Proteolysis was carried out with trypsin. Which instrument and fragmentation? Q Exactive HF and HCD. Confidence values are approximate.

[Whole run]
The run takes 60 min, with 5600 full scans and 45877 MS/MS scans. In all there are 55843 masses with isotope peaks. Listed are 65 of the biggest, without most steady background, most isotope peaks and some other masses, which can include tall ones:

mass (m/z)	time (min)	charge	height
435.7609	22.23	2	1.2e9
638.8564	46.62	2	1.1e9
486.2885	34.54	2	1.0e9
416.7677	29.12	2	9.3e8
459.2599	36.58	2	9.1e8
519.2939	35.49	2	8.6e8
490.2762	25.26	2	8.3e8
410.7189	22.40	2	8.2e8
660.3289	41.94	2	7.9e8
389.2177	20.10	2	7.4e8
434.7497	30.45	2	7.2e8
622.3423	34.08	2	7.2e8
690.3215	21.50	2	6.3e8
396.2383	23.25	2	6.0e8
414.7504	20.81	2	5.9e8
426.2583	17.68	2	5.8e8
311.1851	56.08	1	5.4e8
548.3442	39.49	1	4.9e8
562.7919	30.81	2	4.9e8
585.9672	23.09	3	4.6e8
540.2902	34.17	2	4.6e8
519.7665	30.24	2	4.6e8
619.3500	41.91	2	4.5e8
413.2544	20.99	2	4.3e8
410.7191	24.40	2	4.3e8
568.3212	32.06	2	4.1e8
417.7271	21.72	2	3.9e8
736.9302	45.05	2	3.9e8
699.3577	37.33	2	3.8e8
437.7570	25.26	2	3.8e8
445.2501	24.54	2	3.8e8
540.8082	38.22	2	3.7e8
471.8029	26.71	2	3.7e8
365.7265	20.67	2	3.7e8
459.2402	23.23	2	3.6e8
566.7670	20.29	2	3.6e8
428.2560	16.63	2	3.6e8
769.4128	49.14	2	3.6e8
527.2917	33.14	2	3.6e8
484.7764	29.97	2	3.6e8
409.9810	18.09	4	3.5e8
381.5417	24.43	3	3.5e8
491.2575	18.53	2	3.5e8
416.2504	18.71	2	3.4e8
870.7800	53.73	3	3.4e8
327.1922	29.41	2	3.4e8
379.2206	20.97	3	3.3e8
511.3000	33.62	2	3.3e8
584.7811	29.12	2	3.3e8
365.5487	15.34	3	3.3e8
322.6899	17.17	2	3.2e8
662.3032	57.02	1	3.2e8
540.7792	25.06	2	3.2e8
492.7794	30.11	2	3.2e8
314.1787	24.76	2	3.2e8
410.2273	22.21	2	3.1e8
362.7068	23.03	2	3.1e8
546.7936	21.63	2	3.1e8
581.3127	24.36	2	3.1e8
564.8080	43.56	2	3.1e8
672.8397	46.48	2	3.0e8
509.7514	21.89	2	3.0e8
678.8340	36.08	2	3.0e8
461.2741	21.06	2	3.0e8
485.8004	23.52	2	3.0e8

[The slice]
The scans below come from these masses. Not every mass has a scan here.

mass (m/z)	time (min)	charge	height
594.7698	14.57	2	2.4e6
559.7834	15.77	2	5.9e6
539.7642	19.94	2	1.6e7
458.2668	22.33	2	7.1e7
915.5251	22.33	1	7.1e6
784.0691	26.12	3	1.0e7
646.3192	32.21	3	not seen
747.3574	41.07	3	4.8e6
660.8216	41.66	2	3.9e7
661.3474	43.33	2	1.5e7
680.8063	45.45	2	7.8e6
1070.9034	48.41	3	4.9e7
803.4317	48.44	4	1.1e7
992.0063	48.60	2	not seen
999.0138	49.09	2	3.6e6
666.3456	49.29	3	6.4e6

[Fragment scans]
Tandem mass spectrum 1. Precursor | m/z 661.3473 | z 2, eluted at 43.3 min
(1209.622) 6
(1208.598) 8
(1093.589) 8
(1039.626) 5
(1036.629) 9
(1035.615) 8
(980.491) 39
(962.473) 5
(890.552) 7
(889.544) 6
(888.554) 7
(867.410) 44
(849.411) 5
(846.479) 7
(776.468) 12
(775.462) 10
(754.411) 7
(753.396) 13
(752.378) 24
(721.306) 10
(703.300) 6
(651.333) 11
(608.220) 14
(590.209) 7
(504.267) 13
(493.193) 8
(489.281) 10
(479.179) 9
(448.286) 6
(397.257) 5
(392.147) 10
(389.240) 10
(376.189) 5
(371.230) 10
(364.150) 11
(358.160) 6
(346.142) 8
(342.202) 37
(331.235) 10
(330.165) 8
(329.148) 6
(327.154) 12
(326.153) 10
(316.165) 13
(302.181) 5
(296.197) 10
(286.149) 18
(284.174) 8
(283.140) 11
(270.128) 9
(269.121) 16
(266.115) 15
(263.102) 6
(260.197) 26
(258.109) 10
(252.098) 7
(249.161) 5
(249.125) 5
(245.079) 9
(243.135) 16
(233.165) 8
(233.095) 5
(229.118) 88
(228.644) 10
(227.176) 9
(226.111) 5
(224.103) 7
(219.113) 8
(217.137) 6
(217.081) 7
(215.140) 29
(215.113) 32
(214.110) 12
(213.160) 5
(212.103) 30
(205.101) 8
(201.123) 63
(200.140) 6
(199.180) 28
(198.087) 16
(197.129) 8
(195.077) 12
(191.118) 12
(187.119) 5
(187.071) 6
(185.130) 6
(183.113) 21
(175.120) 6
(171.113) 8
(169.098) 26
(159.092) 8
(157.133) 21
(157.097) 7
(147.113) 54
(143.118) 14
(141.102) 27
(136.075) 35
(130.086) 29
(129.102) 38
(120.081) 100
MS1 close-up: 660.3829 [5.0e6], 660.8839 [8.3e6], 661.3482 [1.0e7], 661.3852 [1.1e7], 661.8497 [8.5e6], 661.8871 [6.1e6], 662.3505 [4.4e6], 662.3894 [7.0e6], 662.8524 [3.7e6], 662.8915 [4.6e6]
Top candidate: LDILDTFDEIK
Certainty: very high, 99%
Annotation: y1 (147.113), y2 (260.197), y3 (389.240), y4 (504.267), y5 (651.333), y6 (752.378), y7 (867.410), y8 (980.491), y10 (1208.598), b2 (229.118), b3 (342.202), y1-H2O (129.102), y1-NH3 (130.086), y3-H2O (371.230), a2 (201.123), int LDT (330.165), int DTF-H2O (346.142), int DEI (358.160), int DTF (364.150), int FDE (392.147), int DTFD (479.179), int TFDE (493.193), immonium F (120.081)

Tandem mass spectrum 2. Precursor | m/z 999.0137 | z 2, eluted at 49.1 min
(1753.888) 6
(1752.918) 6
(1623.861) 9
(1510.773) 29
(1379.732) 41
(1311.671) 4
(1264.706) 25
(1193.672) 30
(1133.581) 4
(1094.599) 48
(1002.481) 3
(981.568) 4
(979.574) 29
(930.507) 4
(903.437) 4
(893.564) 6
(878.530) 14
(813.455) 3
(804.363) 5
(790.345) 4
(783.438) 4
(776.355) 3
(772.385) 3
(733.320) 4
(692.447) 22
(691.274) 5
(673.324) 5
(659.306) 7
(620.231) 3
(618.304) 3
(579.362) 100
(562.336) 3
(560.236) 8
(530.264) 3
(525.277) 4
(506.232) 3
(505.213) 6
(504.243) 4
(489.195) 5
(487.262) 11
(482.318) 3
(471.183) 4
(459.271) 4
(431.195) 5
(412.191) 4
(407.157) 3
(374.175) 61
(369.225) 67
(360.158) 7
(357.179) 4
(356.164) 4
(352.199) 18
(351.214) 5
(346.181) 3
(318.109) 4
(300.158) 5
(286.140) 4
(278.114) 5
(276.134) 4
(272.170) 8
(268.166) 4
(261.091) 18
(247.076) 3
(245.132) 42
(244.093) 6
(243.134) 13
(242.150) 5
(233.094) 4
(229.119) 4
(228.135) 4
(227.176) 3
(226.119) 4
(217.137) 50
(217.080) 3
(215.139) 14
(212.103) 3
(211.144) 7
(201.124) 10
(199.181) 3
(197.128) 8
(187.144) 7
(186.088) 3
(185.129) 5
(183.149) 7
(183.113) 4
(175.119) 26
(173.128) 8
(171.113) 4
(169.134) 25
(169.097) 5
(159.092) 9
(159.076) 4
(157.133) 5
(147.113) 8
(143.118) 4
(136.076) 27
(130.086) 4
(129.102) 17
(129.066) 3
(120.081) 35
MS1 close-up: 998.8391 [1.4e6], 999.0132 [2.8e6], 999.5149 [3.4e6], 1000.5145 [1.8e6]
Top candidate: no reliable match

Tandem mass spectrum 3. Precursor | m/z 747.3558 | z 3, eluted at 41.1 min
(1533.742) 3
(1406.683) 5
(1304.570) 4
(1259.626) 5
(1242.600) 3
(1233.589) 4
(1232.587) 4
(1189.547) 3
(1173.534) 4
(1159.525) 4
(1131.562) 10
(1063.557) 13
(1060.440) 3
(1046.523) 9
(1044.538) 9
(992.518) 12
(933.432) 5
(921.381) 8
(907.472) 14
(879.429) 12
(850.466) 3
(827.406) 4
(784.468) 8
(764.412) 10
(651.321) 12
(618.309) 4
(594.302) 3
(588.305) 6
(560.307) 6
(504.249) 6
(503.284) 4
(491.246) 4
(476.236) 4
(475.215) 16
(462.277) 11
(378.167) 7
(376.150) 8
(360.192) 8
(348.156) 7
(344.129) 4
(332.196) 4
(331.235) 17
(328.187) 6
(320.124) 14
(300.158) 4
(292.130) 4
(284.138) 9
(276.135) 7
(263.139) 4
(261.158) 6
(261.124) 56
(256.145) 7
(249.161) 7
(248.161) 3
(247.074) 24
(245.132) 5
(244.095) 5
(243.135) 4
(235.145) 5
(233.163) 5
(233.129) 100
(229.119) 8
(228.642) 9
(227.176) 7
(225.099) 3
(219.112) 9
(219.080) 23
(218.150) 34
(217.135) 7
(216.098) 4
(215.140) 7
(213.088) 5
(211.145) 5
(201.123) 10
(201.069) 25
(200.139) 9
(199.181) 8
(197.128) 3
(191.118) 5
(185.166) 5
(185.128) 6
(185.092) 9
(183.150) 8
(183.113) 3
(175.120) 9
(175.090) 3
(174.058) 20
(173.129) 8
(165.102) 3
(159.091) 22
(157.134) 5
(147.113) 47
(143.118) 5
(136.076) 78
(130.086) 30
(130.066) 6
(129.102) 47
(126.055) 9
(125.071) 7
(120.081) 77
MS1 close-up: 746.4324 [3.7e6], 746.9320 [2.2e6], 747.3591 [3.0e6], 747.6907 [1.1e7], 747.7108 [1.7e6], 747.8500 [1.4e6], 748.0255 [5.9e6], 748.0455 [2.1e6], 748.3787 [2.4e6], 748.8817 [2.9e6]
Top candidate: MDPYVDLFQSHGGSMIMLAK
Certainty: very high, 99%
Annotation: y1 (147.113), y2 (218.150), y3 (331.235), y4 (462.277), y8 (850.466), y9 (907.472), y10 (1044.538), y11 (1131.562), y12 (1259.626), y13 (1406.683), b2 (247.074), b3 (344.129), y1-H2O (129.102), y1-NH3 (130.086), y2-H2O (200.139), y2-NH3 (201.123), y12-NH3 (1242.600), a2 (219.080), int VDL (328.187), int PYV (360.192), int DPY (376.150), int YVD (378.167), int DLFQ (504.249), int PYVDL (588.305), immonium F (120.081), immonium Y (136.076)

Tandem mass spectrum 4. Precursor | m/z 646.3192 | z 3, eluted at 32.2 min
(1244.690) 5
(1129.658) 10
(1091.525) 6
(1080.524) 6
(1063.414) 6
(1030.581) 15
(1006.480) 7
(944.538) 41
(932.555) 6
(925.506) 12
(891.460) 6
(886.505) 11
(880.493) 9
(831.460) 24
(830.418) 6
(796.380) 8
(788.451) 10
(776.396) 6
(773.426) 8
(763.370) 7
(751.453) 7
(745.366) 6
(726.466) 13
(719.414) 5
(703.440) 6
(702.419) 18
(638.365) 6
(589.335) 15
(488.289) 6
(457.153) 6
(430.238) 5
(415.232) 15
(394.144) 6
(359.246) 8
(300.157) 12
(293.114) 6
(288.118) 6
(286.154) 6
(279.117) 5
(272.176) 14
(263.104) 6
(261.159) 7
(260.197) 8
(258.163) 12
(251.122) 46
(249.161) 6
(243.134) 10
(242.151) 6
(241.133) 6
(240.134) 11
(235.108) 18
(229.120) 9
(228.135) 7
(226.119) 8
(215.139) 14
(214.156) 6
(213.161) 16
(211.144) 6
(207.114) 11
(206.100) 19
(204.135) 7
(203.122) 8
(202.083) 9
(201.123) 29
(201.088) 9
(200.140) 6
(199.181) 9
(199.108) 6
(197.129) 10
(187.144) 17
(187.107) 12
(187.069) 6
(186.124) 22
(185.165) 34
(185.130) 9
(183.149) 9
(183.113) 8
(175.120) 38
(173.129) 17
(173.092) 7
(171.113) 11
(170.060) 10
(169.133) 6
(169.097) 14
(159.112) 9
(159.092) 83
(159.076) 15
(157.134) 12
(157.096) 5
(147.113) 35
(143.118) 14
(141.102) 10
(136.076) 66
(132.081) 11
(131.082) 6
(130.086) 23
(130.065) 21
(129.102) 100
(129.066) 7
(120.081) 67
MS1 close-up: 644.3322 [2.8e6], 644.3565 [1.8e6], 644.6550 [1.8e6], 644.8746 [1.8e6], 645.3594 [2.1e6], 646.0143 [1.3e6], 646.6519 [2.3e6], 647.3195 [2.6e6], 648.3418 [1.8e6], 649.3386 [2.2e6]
Top candidate: MFDANNDGKLELTELAR
Certainty: very high, 99%
Annotation: y1 (175.120), y3 (359.246), y4 (488.289), y5 (589.335), y6 (702.419), y7 (831.460), y8 (944.538), y10 (1129.658), y11 (1244.690), b2 (279.117), b3 (394.144), a2 (251.122), immonium F (120.081)

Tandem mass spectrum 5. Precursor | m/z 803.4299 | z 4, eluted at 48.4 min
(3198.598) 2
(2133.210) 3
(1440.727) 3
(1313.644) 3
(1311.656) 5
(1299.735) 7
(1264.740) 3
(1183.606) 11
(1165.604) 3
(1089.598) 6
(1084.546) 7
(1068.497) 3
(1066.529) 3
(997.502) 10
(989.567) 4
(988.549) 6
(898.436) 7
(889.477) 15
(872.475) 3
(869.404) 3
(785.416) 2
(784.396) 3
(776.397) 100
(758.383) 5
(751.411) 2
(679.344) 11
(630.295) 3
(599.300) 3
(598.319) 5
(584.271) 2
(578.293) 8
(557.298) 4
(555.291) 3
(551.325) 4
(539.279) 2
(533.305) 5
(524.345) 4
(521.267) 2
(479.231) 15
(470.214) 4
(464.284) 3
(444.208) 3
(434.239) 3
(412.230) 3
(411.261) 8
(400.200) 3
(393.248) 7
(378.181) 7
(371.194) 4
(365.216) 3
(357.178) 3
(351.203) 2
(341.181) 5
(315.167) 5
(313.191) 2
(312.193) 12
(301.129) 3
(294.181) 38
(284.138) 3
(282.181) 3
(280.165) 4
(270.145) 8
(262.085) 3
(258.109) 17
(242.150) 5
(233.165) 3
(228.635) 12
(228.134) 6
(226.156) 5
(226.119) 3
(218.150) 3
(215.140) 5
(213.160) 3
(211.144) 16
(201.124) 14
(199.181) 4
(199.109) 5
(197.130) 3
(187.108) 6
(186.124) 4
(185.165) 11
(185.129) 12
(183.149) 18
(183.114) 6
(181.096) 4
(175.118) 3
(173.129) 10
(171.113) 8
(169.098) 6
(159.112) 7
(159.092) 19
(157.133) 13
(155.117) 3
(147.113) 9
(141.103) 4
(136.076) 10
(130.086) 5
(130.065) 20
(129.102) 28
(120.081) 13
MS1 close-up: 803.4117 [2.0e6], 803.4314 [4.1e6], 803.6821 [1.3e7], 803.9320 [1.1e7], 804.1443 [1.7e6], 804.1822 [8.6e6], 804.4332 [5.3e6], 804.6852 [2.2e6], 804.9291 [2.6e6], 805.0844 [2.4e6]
Top candidate: KPWWWNVSVQELSLSAPLTVLPTVTC[Carbamidomethyl]AK
Certainty: very high, 99%
Annotation: y1 (147.113), y2 (218.150), y3 (378.181), y4 (479.231), y5 (578.293), y6 (679.344), y7 (776.397), y8 (889.477), y9 (988.549), y10 (1089.598), y12 (1299.735), b2 (226.156), b3 (412.230), b4 (598.319), b5 (784.396), b6 (898.436), b7 (997.502), b8 (1084.546), b9 (1183.606), b10 (1311.656), b11 (1440.727), y1-H2O (129.102), y1-NH3 (130.086), y2-NH3 (201.124), y7-H2O (758.383), b8-H2O (1066.529), b9-H2O (1165.604), int APL (282.181), int PLT-H2O (294.181), int PLT (312.193), int SVQ (315.167), int VQE (357.178), int QEL (371.194), int WNV (400.200), int PLTV (411.261), int SVQE (444.208), int PLTVL (524.345), int PTVTC[Carbamidomethyl]A (630.295), int PWWWNV (869.404), immonium W (159.092)

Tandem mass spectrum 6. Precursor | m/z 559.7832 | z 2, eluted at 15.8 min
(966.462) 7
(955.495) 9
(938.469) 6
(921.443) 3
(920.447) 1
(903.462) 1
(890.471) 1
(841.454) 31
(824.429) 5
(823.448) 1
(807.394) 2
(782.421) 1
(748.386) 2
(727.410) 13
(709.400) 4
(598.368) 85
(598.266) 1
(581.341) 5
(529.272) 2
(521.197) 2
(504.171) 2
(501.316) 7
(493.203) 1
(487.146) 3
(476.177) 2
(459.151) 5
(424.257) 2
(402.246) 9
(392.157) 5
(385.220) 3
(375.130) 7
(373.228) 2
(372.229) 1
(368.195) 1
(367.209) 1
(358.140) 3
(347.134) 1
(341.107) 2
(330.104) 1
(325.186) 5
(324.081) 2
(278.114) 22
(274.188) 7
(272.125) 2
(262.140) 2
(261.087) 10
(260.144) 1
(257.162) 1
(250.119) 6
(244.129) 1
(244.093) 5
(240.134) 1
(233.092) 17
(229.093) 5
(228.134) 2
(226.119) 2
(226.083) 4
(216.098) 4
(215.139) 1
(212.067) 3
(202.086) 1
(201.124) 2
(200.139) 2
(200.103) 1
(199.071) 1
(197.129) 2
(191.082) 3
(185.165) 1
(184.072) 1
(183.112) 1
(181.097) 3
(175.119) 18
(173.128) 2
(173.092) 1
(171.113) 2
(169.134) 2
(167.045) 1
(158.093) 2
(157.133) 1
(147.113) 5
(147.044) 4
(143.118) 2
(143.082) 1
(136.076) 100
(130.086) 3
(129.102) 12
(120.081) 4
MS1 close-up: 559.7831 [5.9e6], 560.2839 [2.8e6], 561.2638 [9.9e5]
Top candidate: YNNEPVQVR
Certainty: very high, 99%
Annotation: y1 (175.119), y2 (274.188), y3 (402.246), y4 (501.316), y5 (598.368), y6 (727.410), y7 (841.454), y8 (955.495), b2 (278.114), b3 (392.157), b4 (521.197), y1-NH3 (158.093), y2-NH3 (257.162), y3-NH3 (385.220), y5-NH3 (581.341), y6-H2O (709.400), y7-H2O (823.448), y7-NH3 (824.429), y8-NH3 (938.469), b2-NH3 (261.087), b3-NH3 (375.130), b4-NH3 (504.171), a2 (250.119), a4 (493.203), int PV-CO (169.134), int PV (197.129), int VQ-CO (200.139), int NE-CO (216.098), int NE-H2O (226.083), int VQ (228.134), int NN (229.093), int NE (244.093), int PVQ (325.186), int PVQV (424.257), immonium Y (136.076)

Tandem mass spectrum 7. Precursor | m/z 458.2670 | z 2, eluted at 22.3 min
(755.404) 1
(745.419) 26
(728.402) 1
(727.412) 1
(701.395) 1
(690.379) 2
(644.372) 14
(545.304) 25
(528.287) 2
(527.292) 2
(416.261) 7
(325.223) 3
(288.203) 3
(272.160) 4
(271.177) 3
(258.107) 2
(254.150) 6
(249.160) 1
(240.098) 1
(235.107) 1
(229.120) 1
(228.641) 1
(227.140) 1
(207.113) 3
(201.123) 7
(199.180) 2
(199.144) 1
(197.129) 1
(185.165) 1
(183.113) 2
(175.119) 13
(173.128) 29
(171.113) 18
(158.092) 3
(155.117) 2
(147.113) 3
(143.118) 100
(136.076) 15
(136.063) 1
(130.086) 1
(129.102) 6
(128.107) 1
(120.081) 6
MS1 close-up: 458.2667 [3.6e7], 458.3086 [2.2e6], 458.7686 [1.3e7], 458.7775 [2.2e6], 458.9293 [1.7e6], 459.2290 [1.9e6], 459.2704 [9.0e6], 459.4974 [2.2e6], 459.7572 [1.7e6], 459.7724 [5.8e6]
Top candidate: GITVEQLR
Certainty: high, 95%
Annotation: y1 (175.119), y2 (288.203), y3 (416.261), y4 (545.304), y5 (644.372), y6 (745.419), b2 (171.113), b3 (272.160), y1-NH3 (158.092), y2-NH3 (271.177), y4-H2O (527.292), y6-H2O (727.412), b3-H2O (254.150), a2 (143.118), int TV-CO (173.128), int TV-H2O (183.113), int TV (201.123), int VE (229.120), int EQ-H2O (240.098), int EQ (258.107)

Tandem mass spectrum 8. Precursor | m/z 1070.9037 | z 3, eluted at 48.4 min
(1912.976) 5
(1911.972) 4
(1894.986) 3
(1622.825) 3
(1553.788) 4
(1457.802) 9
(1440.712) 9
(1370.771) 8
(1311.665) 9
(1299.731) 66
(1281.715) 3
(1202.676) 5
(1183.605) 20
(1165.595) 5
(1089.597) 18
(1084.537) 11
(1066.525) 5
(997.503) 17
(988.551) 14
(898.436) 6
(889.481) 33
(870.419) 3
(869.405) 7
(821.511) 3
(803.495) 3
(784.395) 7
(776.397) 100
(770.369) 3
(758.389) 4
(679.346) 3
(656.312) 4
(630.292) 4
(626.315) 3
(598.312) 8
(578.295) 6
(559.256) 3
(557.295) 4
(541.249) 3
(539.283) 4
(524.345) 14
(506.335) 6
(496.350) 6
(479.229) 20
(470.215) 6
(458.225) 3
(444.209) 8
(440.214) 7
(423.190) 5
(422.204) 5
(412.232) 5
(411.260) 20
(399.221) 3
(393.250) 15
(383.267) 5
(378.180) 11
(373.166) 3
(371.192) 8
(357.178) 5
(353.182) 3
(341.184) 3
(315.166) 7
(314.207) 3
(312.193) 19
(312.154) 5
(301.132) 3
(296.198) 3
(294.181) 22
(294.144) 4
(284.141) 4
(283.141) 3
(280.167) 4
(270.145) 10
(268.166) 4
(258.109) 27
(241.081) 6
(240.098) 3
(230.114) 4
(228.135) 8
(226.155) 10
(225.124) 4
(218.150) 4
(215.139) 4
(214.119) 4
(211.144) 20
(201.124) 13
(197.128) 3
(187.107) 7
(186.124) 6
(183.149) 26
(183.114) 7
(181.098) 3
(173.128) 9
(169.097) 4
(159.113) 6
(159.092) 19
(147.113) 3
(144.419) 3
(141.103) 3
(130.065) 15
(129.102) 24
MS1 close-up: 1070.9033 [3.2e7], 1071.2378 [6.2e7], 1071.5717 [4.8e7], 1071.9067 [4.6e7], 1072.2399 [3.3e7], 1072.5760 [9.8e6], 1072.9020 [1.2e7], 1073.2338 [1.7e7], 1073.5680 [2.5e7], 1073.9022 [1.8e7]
The same neutral mass as scan 5, in a different charge state and at about the same time. Shared peaks include that scan's y4, y5, y6, y7, y8, y9, y10 and y12.
Top candidate: KPWWWNVSVQELSLSAPLTVLPTVTC[Carbamidomethyl]AK
Certainty: very high, 99%
Annotation: y1 (147.113), y2 (218.150), y3 (378.180), y4 (479.229), y5 (578.295), y6 (679.346), y7 (776.397), y8 (889.481), y9 (988.551), y10 (1089.597), y11 (1202.676), y12 (1299.731), y13 (1370.771), y14 (1457.802), b2 (226.155), b3 (412.232), b4 (598.312), b5 (784.395), b6 (898.436), b7 (997.503), b8 (1084.537), b9 (1183.605), b10 (1311.665), b11 (1440.712), b12 (1553.788), b16 (1911.972), y1-H2O (129.102), y2-NH3 (201.124), y7-H2O (758.389), y12-H2O (1281.715), b8-H2O (1066.525), b9-H2O (1165.595), b13-H2O (1622.825), int AP-CO (141.103), int VS-CO (159.113), int AP (169.097), int PL-CO (183.149), int NV-CO (186.124), int VS (187.107), int LT-H2O (197.128), int PL (211.144), int NV (214.119), int LT (215.139), int VQ (228.135), int QE-CO (230.114), int QE-H2O (240.098), int QE (258.109), int PW (284.141), int PLT-H2O (294.181), int LSL-H2O (296.198), int WN (301.132), int PLT (312.193), int LSL (314.207), int SVQ (315.166), int QEL-H2O (353.182), int VQE (357.178), int QEL (371.192), int WW (373.166), int PTVT (399.221), int PLTV (411.260), int SVQE (444.209), int QELS (458.225), int PWW (470.215), int PLTVL (524.345), int PTVTC[Carbamidomethyl] (559.256), int PTVTC[Carbamidomethyl]A (630.292), int PWWWNV (869.405), immonium W (159.092), b16 13C (1912.976)

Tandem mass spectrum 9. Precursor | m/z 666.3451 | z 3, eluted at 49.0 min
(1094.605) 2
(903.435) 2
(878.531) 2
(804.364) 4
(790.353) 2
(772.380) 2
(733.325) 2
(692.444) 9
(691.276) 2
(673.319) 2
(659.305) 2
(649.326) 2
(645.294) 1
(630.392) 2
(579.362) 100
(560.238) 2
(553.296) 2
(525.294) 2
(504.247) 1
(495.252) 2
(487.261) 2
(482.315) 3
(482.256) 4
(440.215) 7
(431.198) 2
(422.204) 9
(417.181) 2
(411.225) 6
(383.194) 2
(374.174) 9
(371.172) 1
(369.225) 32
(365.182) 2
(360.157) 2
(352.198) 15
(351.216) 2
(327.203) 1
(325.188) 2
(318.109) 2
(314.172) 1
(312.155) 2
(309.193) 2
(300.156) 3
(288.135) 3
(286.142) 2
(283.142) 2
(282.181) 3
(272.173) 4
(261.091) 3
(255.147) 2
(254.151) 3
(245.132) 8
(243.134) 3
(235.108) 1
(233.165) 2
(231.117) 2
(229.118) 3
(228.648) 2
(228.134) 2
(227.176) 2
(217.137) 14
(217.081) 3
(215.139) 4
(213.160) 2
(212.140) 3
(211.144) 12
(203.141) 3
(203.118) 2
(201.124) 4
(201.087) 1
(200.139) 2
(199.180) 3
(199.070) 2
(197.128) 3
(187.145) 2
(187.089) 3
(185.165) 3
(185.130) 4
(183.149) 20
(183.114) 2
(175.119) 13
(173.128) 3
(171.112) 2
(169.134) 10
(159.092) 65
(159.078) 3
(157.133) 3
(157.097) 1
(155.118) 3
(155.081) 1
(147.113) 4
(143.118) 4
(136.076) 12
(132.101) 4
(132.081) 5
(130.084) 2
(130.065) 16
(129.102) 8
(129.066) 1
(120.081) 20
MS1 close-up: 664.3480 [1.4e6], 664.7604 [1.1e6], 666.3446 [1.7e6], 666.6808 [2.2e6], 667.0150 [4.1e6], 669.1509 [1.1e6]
Top candidate: VME[Methyl]LMDAVDTWIPLPPR
Certainty: moderate, 80%
Annotation: y1 (175.119), y2 (272.173), y3 (369.225), y4 (482.315), y5 (579.362), y6 (692.444), y7 (878.531), y9 (1094.605), b2 (231.117), b3 (374.174), b4 (487.261), b6 (733.325), b7 (804.364), b8 (903.435), y2-NH3 (255.147), y3-H2O (351.216), y3-NH3 (352.198), a2 (203.118), int AV-CO (143.118), int AV (171.112), int IP-CO (183.149), int DT-H2O (199.070), int IP (211.144), int DT (217.081), int LM-CO (217.137), int LM (245.132), int DAV (286.142), int TW (288.135), int LMD (360.157), int MDAV (417.181), int LMDA (431.198), immonium W (159.092)

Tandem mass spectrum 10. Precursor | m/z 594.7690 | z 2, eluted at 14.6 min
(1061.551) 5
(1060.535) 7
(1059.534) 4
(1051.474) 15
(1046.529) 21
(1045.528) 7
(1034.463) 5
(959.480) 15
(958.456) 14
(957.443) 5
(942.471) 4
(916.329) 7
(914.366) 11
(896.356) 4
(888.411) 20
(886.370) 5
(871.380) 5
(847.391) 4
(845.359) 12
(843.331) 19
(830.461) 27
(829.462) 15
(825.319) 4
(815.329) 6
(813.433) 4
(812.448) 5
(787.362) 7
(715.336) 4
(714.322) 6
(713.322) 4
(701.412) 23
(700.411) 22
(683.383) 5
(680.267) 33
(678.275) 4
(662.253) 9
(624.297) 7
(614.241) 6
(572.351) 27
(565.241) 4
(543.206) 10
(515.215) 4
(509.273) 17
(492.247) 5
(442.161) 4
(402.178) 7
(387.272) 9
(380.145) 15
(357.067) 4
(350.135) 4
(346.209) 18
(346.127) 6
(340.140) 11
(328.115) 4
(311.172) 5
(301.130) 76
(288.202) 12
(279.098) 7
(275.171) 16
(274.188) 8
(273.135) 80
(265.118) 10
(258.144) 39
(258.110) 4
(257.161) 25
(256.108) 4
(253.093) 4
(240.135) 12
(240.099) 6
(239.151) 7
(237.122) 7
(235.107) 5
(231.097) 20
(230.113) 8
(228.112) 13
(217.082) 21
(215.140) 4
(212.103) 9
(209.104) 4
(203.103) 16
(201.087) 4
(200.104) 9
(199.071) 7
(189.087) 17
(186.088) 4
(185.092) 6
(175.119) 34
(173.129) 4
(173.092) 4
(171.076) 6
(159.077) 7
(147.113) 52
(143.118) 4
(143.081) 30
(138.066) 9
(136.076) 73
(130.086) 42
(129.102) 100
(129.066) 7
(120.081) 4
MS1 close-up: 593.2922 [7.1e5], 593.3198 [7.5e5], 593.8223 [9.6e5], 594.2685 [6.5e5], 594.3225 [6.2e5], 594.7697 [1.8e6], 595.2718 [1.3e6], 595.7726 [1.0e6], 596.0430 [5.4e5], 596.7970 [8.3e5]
Top candidate: HYTYDYAQK
Certainty: very high, 99%
Annotation: y1 (147.113), y2 (275.171), y3 (346.209), y4 (509.273), y5 (624.297), y6 (787.362), y7 (888.411), y8 (1051.474), b2 (301.130), b3 (402.178), b4 (565.241), b5 (680.267), b6 (843.331), b7 (914.366), y1-H2O (129.102), y1-NH3 (130.086), y2-H2O (257.161), y2-NH3 (258.144), y4-NH3 (492.247), y7-NH3 (871.380), b5-H2O (662.253), b6-H2O (825.319), b7-H2O (896.356), a2 (273.135), a7 (886.370), int AQ (200.104), int YA (235.107), int YT-CO (237.122), int YT (265.118), int YD (279.098), int DYA (350.135), int TYD (380.145), int YDY (442.161), int YTYD (543.206), immonium Y (136.076)

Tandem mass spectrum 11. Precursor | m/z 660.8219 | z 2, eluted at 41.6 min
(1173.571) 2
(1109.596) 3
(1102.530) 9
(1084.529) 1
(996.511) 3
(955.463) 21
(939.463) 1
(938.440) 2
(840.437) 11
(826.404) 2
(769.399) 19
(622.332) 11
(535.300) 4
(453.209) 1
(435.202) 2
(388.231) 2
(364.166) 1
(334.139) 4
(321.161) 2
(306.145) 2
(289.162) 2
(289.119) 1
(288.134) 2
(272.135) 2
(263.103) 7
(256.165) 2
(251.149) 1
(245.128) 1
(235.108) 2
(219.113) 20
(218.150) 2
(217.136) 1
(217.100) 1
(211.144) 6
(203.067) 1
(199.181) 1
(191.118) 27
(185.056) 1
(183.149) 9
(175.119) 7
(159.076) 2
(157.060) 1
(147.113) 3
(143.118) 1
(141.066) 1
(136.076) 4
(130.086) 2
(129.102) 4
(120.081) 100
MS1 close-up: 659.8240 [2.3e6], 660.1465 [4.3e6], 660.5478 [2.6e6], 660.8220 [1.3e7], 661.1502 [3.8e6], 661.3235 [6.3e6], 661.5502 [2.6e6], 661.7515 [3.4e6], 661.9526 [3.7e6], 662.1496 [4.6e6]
Top candidate: none found
Seems to contain ions of: FAFNAFSFVNR (2+), giving y1 (175.119), b2 (219.113), y2 (289.162), y3 (388.231), y4 (535.300), y5 (622.332), y6 (769.399), y7 (840.437)

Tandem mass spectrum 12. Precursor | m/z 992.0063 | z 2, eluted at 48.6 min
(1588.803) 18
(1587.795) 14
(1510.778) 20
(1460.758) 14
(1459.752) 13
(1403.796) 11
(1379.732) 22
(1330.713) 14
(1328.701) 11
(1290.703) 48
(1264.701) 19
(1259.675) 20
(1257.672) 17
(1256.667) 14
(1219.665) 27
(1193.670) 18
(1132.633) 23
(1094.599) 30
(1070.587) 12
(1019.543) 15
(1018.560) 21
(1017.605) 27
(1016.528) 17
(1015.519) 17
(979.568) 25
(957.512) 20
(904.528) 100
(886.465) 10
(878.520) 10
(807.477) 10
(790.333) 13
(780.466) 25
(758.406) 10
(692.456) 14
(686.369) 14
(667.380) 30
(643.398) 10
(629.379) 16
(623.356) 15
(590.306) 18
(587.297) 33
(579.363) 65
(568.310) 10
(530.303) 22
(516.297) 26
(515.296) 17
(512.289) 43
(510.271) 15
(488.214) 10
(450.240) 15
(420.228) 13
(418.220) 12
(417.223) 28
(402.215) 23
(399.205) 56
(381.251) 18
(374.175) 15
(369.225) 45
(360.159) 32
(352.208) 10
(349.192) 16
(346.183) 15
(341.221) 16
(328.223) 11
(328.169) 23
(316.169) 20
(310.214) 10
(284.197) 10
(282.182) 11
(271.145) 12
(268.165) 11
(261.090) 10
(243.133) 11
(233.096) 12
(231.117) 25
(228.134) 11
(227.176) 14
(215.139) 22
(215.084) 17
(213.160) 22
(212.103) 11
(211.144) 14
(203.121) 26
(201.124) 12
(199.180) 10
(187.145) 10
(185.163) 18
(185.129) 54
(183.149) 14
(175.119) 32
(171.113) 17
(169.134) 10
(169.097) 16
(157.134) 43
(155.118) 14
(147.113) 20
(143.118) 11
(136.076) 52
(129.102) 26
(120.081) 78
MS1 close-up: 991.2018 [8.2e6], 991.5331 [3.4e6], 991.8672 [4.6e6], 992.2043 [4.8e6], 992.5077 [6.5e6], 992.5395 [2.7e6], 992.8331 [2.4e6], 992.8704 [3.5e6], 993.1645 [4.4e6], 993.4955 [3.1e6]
Top candidate: VMELMDAVDTWIPLPPR
Certainty: very high, 99%
Annotation: y1 (175.119), y3 (369.225), y5 (579.363), y6 (692.456), y7 (878.520), y8 (979.568), y9 (1094.599), y10 (1193.670), y11 (1264.701), y12 (1379.732), y13 (1510.778), b2 (231.117), b3 (360.159), b7 (790.333), a2 (203.121)
Looks chimeric with: KDNPLVIGLGDGENFIASDIPAIIAYTR (3+), giving y4 (510.271), b5 (568.310), b6 (667.380), b7 (780.466), y7 (807.477), y8 (904.528), y9 (1017.605), y10 (1132.633), y11 (1219.665), y12 (1290.703), y13 (1403.796)

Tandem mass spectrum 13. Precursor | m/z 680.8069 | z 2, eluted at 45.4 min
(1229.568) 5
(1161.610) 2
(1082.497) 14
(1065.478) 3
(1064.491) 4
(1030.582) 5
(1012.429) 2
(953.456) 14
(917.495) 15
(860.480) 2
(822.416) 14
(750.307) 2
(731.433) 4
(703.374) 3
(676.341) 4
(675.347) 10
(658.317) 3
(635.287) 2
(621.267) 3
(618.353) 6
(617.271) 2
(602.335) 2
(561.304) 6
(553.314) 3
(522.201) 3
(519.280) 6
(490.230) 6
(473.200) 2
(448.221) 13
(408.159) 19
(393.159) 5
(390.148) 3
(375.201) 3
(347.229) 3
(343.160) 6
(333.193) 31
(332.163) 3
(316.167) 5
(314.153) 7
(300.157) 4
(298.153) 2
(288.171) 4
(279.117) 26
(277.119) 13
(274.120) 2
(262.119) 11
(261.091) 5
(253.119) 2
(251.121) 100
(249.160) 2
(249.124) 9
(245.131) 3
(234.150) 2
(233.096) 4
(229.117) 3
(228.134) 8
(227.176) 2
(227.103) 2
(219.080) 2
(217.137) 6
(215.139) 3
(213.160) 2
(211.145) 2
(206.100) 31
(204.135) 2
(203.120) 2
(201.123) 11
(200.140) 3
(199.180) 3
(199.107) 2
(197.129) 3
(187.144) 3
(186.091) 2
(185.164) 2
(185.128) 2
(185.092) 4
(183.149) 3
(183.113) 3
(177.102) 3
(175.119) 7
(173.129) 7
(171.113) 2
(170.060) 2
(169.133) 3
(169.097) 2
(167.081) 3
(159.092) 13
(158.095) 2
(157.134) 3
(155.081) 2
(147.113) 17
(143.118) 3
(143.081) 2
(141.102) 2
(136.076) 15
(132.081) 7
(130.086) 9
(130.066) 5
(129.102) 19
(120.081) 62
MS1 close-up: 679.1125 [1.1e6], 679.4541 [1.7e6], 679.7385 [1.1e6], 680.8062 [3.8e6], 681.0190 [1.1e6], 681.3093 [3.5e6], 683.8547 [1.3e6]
Top candidate: MFEMFNLDWK
Certainty: very high, 99%
Annotation: y1 (147.113), y2 (333.193), y3 (448.221), y4 (561.304), y5 (675.347), y6 (822.416), y7 (953.456), y8 (1082.497), y9 (1229.568), b2 (279.117), b3 (408.159), y1-H2O (129.102), y1-NH3 (130.086), y2-NH3 (316.167), y5-NH3 (658.317), y8-H2O (1064.491), y8-NH3 (1065.478), b3-H2O (390.148), a2 (251.121), int NL-CO (200.140), int LD-CO (201.123), int NL (228.134), int LD (229.117), int EM-CO (233.096), int FE-CO (249.124), int EM (261.091), int FN (262.119), int FE (277.119), int NLD (343.160), int FNL (375.201), int MFN (393.159), int FNLD (490.230), int EMFN (522.201), immonium F (120.081), immonium W (159.092)

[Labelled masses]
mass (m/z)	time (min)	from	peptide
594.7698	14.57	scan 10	HYTYDYAQK
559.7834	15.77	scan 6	YNNEPVQVR
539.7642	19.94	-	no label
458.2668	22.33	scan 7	GITVEQLR
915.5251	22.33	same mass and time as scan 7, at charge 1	GITVEQLR
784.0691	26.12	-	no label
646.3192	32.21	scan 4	MFDANNDGKLELTELAR
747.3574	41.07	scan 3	MDPYVDLFQSHGGSMIMLAK
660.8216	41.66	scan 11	no label
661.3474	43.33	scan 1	LDILDTFDEIK
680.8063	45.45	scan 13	MFEMFNLDWK
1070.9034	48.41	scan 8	KPWWWNVSVQELSLSAPLTVLPTVTC[Carbamidomethyl]AK
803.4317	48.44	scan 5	KPWWWNVSVQELSLSAPLTVLPTVTC[Carbamidomethyl]AK
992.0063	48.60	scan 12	VMELMDAVDTWIPLPPR
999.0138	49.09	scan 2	no label
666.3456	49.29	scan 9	VME[Methyl]LMDAVDTWIPLPPR (uncertain)